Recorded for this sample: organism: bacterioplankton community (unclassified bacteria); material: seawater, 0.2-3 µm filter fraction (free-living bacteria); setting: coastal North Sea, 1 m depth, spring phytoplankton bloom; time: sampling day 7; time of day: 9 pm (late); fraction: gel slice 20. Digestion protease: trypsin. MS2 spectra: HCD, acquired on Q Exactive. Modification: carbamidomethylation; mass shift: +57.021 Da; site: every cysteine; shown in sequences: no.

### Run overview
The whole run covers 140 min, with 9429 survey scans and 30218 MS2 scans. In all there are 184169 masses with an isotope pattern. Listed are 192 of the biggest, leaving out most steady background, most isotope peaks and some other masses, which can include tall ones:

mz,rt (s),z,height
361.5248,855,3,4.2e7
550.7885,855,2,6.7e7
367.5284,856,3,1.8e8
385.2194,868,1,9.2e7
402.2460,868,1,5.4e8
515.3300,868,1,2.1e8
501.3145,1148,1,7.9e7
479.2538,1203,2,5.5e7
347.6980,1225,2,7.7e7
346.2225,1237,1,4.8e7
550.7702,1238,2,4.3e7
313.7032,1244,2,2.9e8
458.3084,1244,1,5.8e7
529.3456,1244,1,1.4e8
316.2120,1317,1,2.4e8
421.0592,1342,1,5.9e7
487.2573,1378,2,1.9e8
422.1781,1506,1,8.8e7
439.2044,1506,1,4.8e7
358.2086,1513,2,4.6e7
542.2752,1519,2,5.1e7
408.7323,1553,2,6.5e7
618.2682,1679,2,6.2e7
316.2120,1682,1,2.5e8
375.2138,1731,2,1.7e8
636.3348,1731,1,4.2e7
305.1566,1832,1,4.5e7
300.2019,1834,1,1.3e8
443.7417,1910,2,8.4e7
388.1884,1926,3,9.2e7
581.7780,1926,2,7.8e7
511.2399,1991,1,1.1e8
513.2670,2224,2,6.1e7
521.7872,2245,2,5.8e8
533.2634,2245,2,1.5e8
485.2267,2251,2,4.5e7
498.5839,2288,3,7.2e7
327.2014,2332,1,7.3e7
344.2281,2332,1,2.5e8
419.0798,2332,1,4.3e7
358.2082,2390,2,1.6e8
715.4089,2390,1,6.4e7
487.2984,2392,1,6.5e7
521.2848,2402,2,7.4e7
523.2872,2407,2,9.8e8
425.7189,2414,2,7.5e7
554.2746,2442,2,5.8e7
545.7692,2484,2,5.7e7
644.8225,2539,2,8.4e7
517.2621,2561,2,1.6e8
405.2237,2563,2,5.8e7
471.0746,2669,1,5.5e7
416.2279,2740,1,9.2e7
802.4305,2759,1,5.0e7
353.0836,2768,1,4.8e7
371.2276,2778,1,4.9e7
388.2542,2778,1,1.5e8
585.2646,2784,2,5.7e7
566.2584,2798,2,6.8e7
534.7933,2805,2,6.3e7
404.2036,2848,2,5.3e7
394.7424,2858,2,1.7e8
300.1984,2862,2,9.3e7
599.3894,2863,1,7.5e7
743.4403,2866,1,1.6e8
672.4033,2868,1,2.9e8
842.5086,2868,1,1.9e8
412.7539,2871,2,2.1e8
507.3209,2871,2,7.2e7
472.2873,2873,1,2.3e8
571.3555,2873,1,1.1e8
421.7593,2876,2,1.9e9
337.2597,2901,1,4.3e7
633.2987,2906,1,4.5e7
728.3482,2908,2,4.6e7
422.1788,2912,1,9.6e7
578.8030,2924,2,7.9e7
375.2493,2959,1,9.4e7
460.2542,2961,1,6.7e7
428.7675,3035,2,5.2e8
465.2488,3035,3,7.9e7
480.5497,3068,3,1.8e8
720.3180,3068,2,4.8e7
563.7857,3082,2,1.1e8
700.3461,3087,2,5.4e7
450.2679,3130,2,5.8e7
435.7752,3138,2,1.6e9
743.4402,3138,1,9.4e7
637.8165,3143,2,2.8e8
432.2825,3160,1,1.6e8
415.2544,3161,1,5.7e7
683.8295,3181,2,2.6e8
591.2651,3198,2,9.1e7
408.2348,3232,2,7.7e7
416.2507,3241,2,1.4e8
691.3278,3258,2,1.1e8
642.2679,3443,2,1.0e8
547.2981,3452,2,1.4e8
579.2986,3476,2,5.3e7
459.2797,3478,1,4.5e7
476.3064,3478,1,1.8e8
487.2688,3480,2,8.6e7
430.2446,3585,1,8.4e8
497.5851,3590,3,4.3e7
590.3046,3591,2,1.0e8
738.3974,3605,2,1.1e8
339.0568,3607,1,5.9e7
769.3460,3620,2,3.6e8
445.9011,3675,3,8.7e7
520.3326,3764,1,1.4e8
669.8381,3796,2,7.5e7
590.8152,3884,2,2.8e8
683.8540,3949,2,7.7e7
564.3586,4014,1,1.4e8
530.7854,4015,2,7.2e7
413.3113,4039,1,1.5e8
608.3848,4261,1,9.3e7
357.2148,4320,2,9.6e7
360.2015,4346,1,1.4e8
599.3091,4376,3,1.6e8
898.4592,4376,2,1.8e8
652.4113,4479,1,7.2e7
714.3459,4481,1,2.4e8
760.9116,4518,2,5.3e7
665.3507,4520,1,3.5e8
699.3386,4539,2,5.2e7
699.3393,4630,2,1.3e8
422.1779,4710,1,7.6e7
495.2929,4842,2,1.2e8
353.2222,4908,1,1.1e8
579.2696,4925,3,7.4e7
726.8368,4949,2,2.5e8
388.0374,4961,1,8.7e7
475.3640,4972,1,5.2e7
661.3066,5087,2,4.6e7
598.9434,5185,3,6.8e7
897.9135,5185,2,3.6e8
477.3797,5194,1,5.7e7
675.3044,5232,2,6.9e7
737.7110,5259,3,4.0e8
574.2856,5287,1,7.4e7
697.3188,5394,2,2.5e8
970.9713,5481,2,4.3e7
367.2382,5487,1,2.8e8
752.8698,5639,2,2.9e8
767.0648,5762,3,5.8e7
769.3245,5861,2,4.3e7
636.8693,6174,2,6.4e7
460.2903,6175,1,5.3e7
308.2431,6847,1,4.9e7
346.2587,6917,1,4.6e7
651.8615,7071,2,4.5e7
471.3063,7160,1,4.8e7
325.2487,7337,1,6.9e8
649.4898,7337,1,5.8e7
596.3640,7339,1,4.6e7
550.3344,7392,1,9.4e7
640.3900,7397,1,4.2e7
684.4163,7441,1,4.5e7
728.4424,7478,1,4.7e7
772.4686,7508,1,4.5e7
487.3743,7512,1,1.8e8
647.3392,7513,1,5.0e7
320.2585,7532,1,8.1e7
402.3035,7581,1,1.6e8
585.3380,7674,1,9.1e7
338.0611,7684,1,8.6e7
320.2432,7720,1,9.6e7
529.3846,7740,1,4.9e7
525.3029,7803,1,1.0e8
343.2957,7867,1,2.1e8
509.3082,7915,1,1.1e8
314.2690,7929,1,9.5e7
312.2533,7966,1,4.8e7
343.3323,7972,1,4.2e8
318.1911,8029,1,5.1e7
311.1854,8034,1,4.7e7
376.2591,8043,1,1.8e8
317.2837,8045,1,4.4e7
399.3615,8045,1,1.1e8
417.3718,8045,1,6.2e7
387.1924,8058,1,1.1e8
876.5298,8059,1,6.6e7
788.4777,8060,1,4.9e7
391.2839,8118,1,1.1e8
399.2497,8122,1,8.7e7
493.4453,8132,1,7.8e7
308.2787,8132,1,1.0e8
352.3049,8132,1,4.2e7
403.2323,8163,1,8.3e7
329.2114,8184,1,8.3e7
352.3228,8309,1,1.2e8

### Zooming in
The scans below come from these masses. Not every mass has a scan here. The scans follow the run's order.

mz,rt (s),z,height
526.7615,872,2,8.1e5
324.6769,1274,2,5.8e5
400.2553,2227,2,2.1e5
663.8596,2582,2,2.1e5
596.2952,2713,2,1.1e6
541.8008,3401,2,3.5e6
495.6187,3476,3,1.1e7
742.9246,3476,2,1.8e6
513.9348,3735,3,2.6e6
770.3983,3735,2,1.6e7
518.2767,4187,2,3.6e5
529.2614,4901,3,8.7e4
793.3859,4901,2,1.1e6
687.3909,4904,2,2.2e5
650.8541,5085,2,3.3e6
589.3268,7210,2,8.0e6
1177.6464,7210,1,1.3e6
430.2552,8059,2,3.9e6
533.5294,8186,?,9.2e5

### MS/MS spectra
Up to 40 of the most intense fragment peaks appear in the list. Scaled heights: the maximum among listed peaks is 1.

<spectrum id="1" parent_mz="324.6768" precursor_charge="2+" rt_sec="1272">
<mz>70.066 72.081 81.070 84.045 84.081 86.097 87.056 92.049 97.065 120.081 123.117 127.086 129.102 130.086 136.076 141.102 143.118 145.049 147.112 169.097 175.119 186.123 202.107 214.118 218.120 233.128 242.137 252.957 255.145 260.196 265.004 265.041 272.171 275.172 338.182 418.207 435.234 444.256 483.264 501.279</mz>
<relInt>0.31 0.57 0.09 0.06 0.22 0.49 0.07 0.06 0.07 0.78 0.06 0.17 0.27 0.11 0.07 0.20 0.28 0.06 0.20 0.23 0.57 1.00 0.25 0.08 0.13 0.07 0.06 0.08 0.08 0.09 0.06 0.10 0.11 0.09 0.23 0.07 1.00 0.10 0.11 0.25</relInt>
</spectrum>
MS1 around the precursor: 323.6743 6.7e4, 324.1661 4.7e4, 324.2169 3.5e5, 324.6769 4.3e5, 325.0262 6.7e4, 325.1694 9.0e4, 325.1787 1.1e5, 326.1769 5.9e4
Leading candidate: no confident match

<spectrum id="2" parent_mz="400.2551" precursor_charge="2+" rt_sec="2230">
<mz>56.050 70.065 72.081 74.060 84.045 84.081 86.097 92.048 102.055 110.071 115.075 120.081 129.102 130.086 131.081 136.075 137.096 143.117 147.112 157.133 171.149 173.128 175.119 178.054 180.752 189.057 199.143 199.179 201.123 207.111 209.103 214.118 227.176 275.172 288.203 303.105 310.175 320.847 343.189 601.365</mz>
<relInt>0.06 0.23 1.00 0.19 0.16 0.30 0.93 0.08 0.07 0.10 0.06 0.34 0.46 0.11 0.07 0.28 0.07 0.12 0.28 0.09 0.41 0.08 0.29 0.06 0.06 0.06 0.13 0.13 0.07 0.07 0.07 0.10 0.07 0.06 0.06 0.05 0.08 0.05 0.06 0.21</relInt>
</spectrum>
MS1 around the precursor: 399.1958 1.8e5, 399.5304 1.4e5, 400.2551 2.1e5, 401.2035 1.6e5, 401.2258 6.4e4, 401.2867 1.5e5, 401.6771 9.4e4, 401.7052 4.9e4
Leading candidate: unassigned

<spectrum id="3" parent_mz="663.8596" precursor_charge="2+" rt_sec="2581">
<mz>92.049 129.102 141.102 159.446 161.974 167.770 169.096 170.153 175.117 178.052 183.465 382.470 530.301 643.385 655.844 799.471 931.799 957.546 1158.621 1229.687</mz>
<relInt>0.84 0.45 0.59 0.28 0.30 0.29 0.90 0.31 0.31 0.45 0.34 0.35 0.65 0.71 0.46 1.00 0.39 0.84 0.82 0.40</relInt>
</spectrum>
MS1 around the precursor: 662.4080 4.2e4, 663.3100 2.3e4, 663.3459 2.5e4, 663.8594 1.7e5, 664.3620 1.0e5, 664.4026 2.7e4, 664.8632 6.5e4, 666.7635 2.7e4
Leading candidate: PASNGTGVIAGGAVR
P(correct): 0.90
Labelled peaks: 799.47 y9+, 169.10 b2+, 957.55 y11+, 1158.62 y13+, 643.39 y7+, 530.30 y6+, 141.10 a2+, 175.12 y1+

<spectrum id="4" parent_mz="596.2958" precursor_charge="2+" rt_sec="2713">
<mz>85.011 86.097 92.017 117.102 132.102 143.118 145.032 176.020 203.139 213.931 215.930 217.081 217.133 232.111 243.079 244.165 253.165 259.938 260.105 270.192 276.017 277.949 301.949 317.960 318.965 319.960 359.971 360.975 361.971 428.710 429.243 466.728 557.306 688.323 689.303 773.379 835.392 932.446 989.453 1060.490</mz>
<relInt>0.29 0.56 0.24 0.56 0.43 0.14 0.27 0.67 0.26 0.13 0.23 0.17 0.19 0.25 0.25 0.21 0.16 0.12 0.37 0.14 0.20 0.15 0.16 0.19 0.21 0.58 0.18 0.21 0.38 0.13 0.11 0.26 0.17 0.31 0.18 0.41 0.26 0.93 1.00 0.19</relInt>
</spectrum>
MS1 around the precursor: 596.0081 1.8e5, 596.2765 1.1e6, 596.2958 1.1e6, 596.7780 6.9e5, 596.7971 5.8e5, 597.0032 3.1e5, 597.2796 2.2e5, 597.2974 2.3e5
Leading candidate: IRTGETDTDAL
P(correct): 0.99
Labelled peaks: 989.45 b9+, 86.10 immonium L/I, 132.10 y1+, 773.38 b7+, 203.14 y2+, 1060.49 b10+, 557.31 b5+, 253.17 b2-NH3+, 270.19 b2+, 428.71 b8-H2O++
Likely also present: VCPFSGDNAPK, 2+, precursor 596.28. Ions: 244.17 y2+, 260.11 b2+, 429.24 y4+, 688.32 y7+, 835.39 y8+, 932.45 y9+

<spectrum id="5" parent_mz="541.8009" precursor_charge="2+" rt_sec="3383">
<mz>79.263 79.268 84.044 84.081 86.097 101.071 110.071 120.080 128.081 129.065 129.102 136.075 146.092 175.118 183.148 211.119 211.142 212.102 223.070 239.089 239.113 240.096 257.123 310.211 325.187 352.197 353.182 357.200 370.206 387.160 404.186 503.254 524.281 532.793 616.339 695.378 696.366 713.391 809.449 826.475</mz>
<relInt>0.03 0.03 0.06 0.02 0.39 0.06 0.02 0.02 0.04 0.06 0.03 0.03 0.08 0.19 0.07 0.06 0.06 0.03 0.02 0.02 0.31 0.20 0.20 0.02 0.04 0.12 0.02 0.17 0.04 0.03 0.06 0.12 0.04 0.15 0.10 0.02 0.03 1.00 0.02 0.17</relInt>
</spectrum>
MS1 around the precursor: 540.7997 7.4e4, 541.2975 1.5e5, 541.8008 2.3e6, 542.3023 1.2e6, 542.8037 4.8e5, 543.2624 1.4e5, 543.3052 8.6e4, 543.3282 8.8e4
Leading candidate: QQIPLVNDR
P(correct): 0.95
Labelled peaks: 713.39 y6+, 86.10 immonium L/I, 239.11 b2-H2O+, 257.12 b2+, 240.10 b2-NH3+, 175.12 y1+, 826.48 y7+, 357.20 y6++, 532.79 prec-H2O++, 352.20 b3-H2O+, 503.25 y4+, 616.34 y5+, 183.15 int. IP-CO, 84.04 immonium Q-NH3, 101.07 a1+, 404.19 y3+, 211.14 int. IP, 370.21 b3+, 696.37 y6-NH3+, 387.16 y3-NH3+, 353.18 b3-NH3+, 809.45 y7-NH3+, 310.21 int. PLV, 695.38 y6-H2O+

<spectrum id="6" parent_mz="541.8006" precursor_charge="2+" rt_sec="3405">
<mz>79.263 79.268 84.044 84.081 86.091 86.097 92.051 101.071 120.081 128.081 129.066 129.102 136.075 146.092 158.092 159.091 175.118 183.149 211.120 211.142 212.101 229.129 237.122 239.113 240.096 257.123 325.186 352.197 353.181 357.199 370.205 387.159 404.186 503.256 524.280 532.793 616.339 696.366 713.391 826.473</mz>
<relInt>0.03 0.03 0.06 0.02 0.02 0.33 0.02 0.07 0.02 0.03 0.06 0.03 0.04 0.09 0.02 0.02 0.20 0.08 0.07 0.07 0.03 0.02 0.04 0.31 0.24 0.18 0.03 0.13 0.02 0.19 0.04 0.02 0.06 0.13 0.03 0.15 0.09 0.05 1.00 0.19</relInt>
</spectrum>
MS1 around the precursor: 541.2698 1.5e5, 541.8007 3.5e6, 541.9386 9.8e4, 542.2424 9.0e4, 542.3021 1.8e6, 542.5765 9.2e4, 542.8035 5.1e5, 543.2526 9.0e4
The same precursor as scan 5 and at about the same time. The peaks in common include that scan's b3+, y1+, y3+, y4+, y5+, y6+, y6++ and y7+.
Leading candidate: QQIPLVNDR
P(correct): 0.95
Labelled peaks: 713.39 y6+, 86.10 immonium L/I, 239.11 b2-H2O+, 240.10 b2-NH3+, 175.12 y1+, 357.20 y6++, 826.47 y7+, 257.12 b2+, 532.79 prec-H2O++, 352.20 b3-H2O+, 503.26 y4+, 616.34 y5+, 183.15 int. IP-CO, 101.07 a1+, 211.14 int. IP, 404.19 y3+, 84.04 immonium Q-NH3, 696.37 y6-NH3+, 370.21 b3+, 353.18 b3-NH3+, 387.16 y3-NH3+, 158.09 y1-NH3+, 229.13 a2+

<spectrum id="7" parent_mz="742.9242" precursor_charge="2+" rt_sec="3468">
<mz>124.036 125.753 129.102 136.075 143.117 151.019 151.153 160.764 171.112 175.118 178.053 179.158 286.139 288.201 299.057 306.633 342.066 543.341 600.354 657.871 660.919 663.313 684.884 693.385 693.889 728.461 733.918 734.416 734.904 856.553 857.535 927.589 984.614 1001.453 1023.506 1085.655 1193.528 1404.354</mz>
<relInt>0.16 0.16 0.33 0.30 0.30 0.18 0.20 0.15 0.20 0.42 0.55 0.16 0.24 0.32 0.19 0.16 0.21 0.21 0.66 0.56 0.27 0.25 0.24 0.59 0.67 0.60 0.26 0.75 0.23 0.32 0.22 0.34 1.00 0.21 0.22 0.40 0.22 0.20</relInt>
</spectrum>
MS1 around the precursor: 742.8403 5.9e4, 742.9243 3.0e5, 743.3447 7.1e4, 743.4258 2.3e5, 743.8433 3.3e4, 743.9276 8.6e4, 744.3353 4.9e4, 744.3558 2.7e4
Leading candidate: VADNTGAKEVLVIR
P(correct): 0.99
Labelled peaks: 984.61 y9+, 734.42 prec-NH3++, 693.89 y13++ iso1, 600.35 y11++, 728.46 y6+, 693.39 y13++, 657.87 y12++, 175.12 y1+, 1085.66 y10+, 927.59 y8+, 288.20 y2+, 856.55 y7+, 143.12 a2+, 733.92 prec-H2O++, 286.14 b3+, 684.88 y13-NH3++, 543.34 y10++, 171.11 b2+

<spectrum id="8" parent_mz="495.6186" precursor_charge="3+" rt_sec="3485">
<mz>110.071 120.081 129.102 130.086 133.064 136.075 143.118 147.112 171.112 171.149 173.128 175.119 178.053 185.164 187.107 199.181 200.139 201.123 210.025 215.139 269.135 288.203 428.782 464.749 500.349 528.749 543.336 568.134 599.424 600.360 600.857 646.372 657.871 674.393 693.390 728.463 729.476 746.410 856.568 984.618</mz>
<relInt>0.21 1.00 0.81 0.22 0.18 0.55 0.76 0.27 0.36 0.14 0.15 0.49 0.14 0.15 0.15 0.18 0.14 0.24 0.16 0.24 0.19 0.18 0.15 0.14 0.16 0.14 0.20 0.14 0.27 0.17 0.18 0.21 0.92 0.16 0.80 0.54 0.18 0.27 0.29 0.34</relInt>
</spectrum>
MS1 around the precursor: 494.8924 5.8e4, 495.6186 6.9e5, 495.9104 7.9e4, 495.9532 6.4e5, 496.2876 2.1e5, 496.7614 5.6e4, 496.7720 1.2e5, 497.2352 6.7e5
The same neutral mass as scan 7, at another charge and at about the same time. Recurring here: scan 7's y2+, y6+, y7+, y9+, y10++, y11++, y12++ and y13++.
Leading candidate: VADNTGAKEVLVIR
P(correct): 0.99
Labelled peaks: 657.87 y12++, 693.39 y13++, 143.12 a2+, 728.46 y6+, 175.12 y1+, 171.11 b2+, 984.62 y9+, 856.57 y7+, 599.42 y5+, 543.34 y10++, 600.86 y11++ iso1, 288.20 y2+, 600.36 y11++, 500.35 y4+, 428.78 y7++, 200.14 int. AK

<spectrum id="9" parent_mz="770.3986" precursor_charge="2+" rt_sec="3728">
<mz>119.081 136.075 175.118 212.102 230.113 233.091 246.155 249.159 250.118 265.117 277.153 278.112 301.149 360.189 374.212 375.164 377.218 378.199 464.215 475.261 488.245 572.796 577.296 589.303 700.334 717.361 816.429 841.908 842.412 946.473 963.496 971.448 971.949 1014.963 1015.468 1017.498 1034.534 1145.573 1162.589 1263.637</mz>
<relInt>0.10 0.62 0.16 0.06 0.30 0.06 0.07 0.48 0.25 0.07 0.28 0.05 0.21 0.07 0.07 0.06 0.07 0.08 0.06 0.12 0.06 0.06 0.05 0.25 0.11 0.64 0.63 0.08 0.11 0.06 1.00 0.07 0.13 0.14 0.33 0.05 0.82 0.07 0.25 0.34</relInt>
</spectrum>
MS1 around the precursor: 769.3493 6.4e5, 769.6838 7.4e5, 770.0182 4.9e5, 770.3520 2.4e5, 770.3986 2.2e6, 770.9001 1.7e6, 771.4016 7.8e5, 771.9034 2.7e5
Leading candidate: LYTQAFVQNTQAR
P(correct): 0.99
Labelled peaks: 963.50 y8+, 1034.53 y9+, 717.36 y6+, 816.43 y7+, 136.08 immonium Y, 249.16 a2+, 1263.64 y11+, 230.11 int. TQ, 277.15 b2+, 1162.59 y10+, 589.30 y5+, 301.15 int. TQA, 175.12 y1+, 475.26 y4+, 700.33 y6-NH3+, 378.20 b3+, 1145.57 y10-NH3+, 246.16 y2+, 360.19 b3-H2O+, 374.21 y3+, 265.12 int. YT, 572.80 y10-H2O++, 946.47 y8-NH3+, 464.22 int. YTQA, 212.10 int. TQ-H2O, 488.25 b4-H2O+, 1017.50 y9-NH3+, 577.30 b5+

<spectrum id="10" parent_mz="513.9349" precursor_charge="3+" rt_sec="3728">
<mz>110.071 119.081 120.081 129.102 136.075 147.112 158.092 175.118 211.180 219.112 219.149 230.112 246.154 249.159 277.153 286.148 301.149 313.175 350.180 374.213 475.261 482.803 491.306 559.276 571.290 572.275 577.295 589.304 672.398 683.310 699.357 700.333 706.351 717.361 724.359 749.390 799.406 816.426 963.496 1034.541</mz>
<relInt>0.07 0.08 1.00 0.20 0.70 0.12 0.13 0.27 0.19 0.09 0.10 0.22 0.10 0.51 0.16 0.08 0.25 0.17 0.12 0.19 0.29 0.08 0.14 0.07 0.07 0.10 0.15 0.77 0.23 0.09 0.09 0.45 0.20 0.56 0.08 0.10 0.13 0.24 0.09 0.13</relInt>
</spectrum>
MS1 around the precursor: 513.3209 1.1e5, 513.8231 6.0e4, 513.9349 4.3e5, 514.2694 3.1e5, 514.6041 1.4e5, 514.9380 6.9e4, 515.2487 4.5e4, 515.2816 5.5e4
Same neutral mass as scan 9, at another charge and at about the same time. The peaks in common include scan 9's y2+, y3+, y4+, y5+, y6+, y7+, y8+ and y9+.
Leading candidate: LYTQAFVQNTQAR
P(correct): 0.99
Labelled peaks: 120.08 immonium F, 589.30 y5+, 136.08 immonium Y, 717.36 y6+, 249.16 a2+, 700.33 y6-NH3+, 475.26 y4+, 175.12 y1+, 301.15 int. TQA, 816.43 y7+, 230.11 int. TQ, 706.35 b6-H2O+, 374.21 y3+, 277.15 b2+, 577.30 b5+, 799.41 y7-NH3+, 1034.54 y9+, 158.09 y1-NH3+, 350.18 y6-H2O++, 246.15 y2+, 572.28 y5-NH3+, 963.50 y8+, 219.11 int. AF, 699.36 y6-H2O+, 286.15 y5-H2O++, 724.36 b6+, 571.29 y5-H2O+

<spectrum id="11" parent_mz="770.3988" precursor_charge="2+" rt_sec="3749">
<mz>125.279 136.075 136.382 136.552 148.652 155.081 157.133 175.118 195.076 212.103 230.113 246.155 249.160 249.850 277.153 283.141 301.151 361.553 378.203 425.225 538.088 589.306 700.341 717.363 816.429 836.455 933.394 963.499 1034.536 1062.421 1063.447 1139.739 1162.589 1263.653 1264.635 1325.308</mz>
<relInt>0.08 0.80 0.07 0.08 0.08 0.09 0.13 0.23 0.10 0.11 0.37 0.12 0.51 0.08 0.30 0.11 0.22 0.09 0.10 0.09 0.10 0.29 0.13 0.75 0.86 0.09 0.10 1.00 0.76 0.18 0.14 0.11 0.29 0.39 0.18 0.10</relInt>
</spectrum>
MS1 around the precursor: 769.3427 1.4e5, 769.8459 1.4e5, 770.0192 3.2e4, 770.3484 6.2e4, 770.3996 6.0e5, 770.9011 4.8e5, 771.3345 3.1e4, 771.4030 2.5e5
Same neutral mass as scan 10, at another charge and at about the same time. The peaks in common include scan 10's b2+, y1+, y2+, y5+, y6+, y7+, y8+ and y9+.
Leading candidate: LYTQAFVQNTQAR
P(correct): 0.99
Labelled peaks: 963.50 y8+, 816.43 y7+, 136.08 immonium Y, 1034.54 y9+, 717.36 y6+, 249.16 a2+, 1263.65 y11+, 230.11 int. TQ, 277.15 b2+, 1162.59 y10+, 589.31 y5+, 175.12 y1+, 301.15 int. TQA, 700.34 y6-NH3+, 246.16 y2+, 212.10 int. TQ-H2O, 283.14 int. TQA-H2O, 378.20 b3+

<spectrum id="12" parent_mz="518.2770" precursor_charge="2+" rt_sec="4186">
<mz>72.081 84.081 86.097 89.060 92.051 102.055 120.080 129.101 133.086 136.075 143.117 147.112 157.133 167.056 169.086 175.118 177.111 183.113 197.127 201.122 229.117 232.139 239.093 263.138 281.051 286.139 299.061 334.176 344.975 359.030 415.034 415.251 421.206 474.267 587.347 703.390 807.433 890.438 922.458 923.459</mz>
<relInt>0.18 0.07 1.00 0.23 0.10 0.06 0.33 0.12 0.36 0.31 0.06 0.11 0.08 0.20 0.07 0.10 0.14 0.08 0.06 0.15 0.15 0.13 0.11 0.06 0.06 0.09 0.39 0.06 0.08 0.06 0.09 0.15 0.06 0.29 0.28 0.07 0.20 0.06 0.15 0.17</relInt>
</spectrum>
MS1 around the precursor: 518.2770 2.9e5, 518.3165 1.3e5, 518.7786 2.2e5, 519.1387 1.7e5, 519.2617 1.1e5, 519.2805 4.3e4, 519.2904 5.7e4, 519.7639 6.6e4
Leading candidate: LDGYILEGR
P(correct): 0.99
Labelled peaks: 86.10 immonium L/I, 136.08 immonium Y, 474.27 y4+, 587.35 y5+, 807.43 y7+, 923.46 y8+ iso1, 922.46 y8+, 201.12 a2+, 229.12 b2+, 232.14 y2+, 175.12 y1+, 286.14 b3+, 334.18 int. GYI, 102.06 immonium E

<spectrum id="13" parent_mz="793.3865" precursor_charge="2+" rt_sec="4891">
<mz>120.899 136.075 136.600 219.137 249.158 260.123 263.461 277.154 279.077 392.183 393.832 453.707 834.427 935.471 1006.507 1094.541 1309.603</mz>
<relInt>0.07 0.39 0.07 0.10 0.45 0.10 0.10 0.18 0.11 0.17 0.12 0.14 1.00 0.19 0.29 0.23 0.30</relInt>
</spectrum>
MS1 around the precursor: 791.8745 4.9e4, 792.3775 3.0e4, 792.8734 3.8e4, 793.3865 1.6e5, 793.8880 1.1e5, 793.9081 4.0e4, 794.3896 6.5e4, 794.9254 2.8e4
Leading candidate: YLDTSATPGGWVYR
P(correct): 0.90
Labelled peaks: 834.43 y7+, 249.16 a2+, 136.08 immonium Y, 1309.60 y12+, 1006.51 y9+, 935.47 y8+, 277.15 b2+, 392.18 b3+, 260.12 int. TSA

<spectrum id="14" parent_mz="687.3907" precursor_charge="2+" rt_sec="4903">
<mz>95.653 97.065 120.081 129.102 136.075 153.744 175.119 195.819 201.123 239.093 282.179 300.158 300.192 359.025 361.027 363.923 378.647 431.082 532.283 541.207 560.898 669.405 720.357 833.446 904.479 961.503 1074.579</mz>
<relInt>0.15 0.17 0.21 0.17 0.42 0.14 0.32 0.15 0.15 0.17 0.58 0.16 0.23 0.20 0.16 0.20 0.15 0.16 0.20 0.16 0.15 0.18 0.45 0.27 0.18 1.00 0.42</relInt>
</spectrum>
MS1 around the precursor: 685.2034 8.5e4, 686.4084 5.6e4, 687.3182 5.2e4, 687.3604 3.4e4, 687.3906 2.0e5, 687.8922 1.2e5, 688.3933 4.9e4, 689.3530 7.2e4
Leading candidate: LSVLGAITSTQQR
P(correct): 0.99
Labelled peaks: 961.50 y9+, 282.18 b3-H2O+, 720.36 y6+, 1074.58 y10+, 175.12 y1+, 833.45 y7+, 300.19 b3+, 532.28 y4+, 904.48 y8+, 201.12 b2+

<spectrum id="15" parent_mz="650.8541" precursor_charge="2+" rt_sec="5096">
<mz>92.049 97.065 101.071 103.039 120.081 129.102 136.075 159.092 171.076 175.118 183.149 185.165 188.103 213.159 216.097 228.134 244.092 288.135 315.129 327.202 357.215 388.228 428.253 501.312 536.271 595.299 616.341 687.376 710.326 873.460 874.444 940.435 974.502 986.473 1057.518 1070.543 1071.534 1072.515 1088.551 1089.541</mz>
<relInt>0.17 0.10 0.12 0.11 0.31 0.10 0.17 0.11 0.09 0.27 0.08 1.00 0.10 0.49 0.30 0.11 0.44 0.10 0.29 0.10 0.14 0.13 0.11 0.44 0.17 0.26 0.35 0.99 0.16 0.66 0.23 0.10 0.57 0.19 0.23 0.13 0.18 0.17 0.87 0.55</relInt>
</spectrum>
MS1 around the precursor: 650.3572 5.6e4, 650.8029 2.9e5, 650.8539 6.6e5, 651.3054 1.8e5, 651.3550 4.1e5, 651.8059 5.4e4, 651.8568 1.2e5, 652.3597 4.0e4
Leading candidate: VLNTWADVLNR
P(correct): 0.65
Could also be: VINTWADIVNR, 0.25
More than one sequence is compatible with the scan.
Labelled peaks for the first candidate: 185.17 a2+, 687.38 y6+, 1088.55 y9+, 873.46 y7+, 974.50 y8+, 213.16 b2+, 501.31 y4+, 616.34 y5+, 216.10 int. NT, 175.12 y1+, 1071.53 y9-NH3+, 1070.54 y9-H2O+, 228.13 int. LN, 428.25 b4+, 159.09 immonium W, 327.20 b3+, 188.10 int. NT-CO, 288.14 int. TW

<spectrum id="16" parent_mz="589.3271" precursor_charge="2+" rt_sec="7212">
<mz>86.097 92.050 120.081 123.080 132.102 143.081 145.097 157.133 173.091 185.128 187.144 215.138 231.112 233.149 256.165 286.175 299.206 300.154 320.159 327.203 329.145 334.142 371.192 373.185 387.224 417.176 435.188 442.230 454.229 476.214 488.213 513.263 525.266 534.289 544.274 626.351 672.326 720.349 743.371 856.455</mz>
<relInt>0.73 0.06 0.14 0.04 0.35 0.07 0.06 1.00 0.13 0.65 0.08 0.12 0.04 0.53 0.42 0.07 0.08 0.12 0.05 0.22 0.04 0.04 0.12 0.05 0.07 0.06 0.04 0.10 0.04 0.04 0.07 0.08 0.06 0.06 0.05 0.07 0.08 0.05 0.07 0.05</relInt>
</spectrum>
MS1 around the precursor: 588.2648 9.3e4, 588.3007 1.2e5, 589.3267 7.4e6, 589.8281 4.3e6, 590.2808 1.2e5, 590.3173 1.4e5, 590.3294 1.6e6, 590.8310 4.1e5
Leading candidate: ALAALDAFTATL
P(correct): 0.99
Labelled peaks: 157.13 a2+, 86.10 immonium L/I, 185.13 b2+, 233.15 y2+, 256.17 b3+, 132.10 y1+, 327.20 b4+, 120.08 immonium F, 173.09 int. TA, 371.19 int. AALD, 215.14 y2-H2O+, 300.15 int. ALD, 299.21 a4+, 387.22 y4-H2O+, 626.35 b7+, 286.18 y3-H2O+, 143.08 int. AA, 145.10 int. TA-CO, 534.29 y5-H2O+, 720.35 y7-H2O+, 320.16 int. AFT, 856.46 b9-H2O+, 334.14 int. DAF, 435.19 int. DAFT

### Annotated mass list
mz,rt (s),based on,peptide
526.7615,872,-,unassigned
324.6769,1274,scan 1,unassigned
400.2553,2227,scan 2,unassigned
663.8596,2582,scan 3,PASNGTGVIAGGAVR
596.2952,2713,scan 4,IRTGETDTDAL
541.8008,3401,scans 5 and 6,QQIPLVNDR
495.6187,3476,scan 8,VADNTGAKEVLVIR
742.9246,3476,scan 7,VADNTGAKEVLVIR
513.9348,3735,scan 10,LYTQAFVQNTQAR
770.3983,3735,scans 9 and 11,LYTQAFVQNTQAR
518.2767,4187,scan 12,LDGYILEGR
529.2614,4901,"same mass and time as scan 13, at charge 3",YLDTSATPGGWVYR
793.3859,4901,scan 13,YLDTSATPGGWVYR
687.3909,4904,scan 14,LSVLGAITSTQQR
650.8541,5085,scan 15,VLNTWADVLNR (uncertain)
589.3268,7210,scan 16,ALAALDAFTATL
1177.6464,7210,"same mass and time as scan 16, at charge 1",ALAALDAFTATL
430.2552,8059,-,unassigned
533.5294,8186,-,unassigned